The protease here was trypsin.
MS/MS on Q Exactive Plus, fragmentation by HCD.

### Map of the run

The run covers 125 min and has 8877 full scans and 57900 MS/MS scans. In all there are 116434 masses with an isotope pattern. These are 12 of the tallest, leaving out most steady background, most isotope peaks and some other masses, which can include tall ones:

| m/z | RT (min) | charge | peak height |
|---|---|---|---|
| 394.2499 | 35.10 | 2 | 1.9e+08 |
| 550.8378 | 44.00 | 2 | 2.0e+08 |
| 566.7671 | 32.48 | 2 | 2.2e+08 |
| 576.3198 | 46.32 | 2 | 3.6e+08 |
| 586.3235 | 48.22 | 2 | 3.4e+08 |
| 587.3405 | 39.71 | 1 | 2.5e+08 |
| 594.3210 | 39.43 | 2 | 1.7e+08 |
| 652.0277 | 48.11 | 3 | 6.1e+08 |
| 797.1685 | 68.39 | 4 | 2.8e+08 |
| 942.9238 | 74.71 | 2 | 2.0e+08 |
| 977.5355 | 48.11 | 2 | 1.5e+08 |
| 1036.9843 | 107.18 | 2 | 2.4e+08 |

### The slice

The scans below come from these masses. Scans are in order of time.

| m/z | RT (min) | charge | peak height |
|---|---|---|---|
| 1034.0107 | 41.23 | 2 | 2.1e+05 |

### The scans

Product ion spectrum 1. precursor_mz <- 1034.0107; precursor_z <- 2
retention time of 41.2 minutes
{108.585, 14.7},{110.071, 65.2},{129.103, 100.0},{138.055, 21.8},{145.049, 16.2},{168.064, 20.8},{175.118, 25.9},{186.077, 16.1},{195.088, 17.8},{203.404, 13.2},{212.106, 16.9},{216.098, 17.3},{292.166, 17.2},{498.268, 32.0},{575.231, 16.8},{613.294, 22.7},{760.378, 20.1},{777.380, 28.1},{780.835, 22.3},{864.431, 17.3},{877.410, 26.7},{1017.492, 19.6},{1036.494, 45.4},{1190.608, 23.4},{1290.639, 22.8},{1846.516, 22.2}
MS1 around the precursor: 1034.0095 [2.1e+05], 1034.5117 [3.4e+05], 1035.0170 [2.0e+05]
Fragment assignments:
* 110.07 = imm. H
* 195.09 = int(GH)
* 216.10 = int(SQ)
* 292.17 = b2
* 498.27 = y5
* 613.29 = y6
* 760.38 = b7-NH3
* 777.38 = b7
* 864.43 = b8
* 877.41 = y8
* 1017.49 = b10-NH3
* 1190.61 = b12
* 1290.64 = y13
Likeliest peptide: KYSQGNVSAVGVTYDGHTAL
Match confidence: 90%

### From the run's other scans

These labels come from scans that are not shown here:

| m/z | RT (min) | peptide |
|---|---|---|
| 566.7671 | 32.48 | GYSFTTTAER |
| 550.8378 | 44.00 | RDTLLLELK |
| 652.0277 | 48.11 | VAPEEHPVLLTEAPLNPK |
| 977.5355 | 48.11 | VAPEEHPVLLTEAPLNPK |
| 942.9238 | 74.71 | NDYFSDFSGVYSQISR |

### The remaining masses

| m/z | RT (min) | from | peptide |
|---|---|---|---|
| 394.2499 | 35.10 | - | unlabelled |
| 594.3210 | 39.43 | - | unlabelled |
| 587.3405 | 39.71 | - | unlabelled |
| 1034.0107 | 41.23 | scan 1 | KYSQGNVSAVGVTYDGHTAL |
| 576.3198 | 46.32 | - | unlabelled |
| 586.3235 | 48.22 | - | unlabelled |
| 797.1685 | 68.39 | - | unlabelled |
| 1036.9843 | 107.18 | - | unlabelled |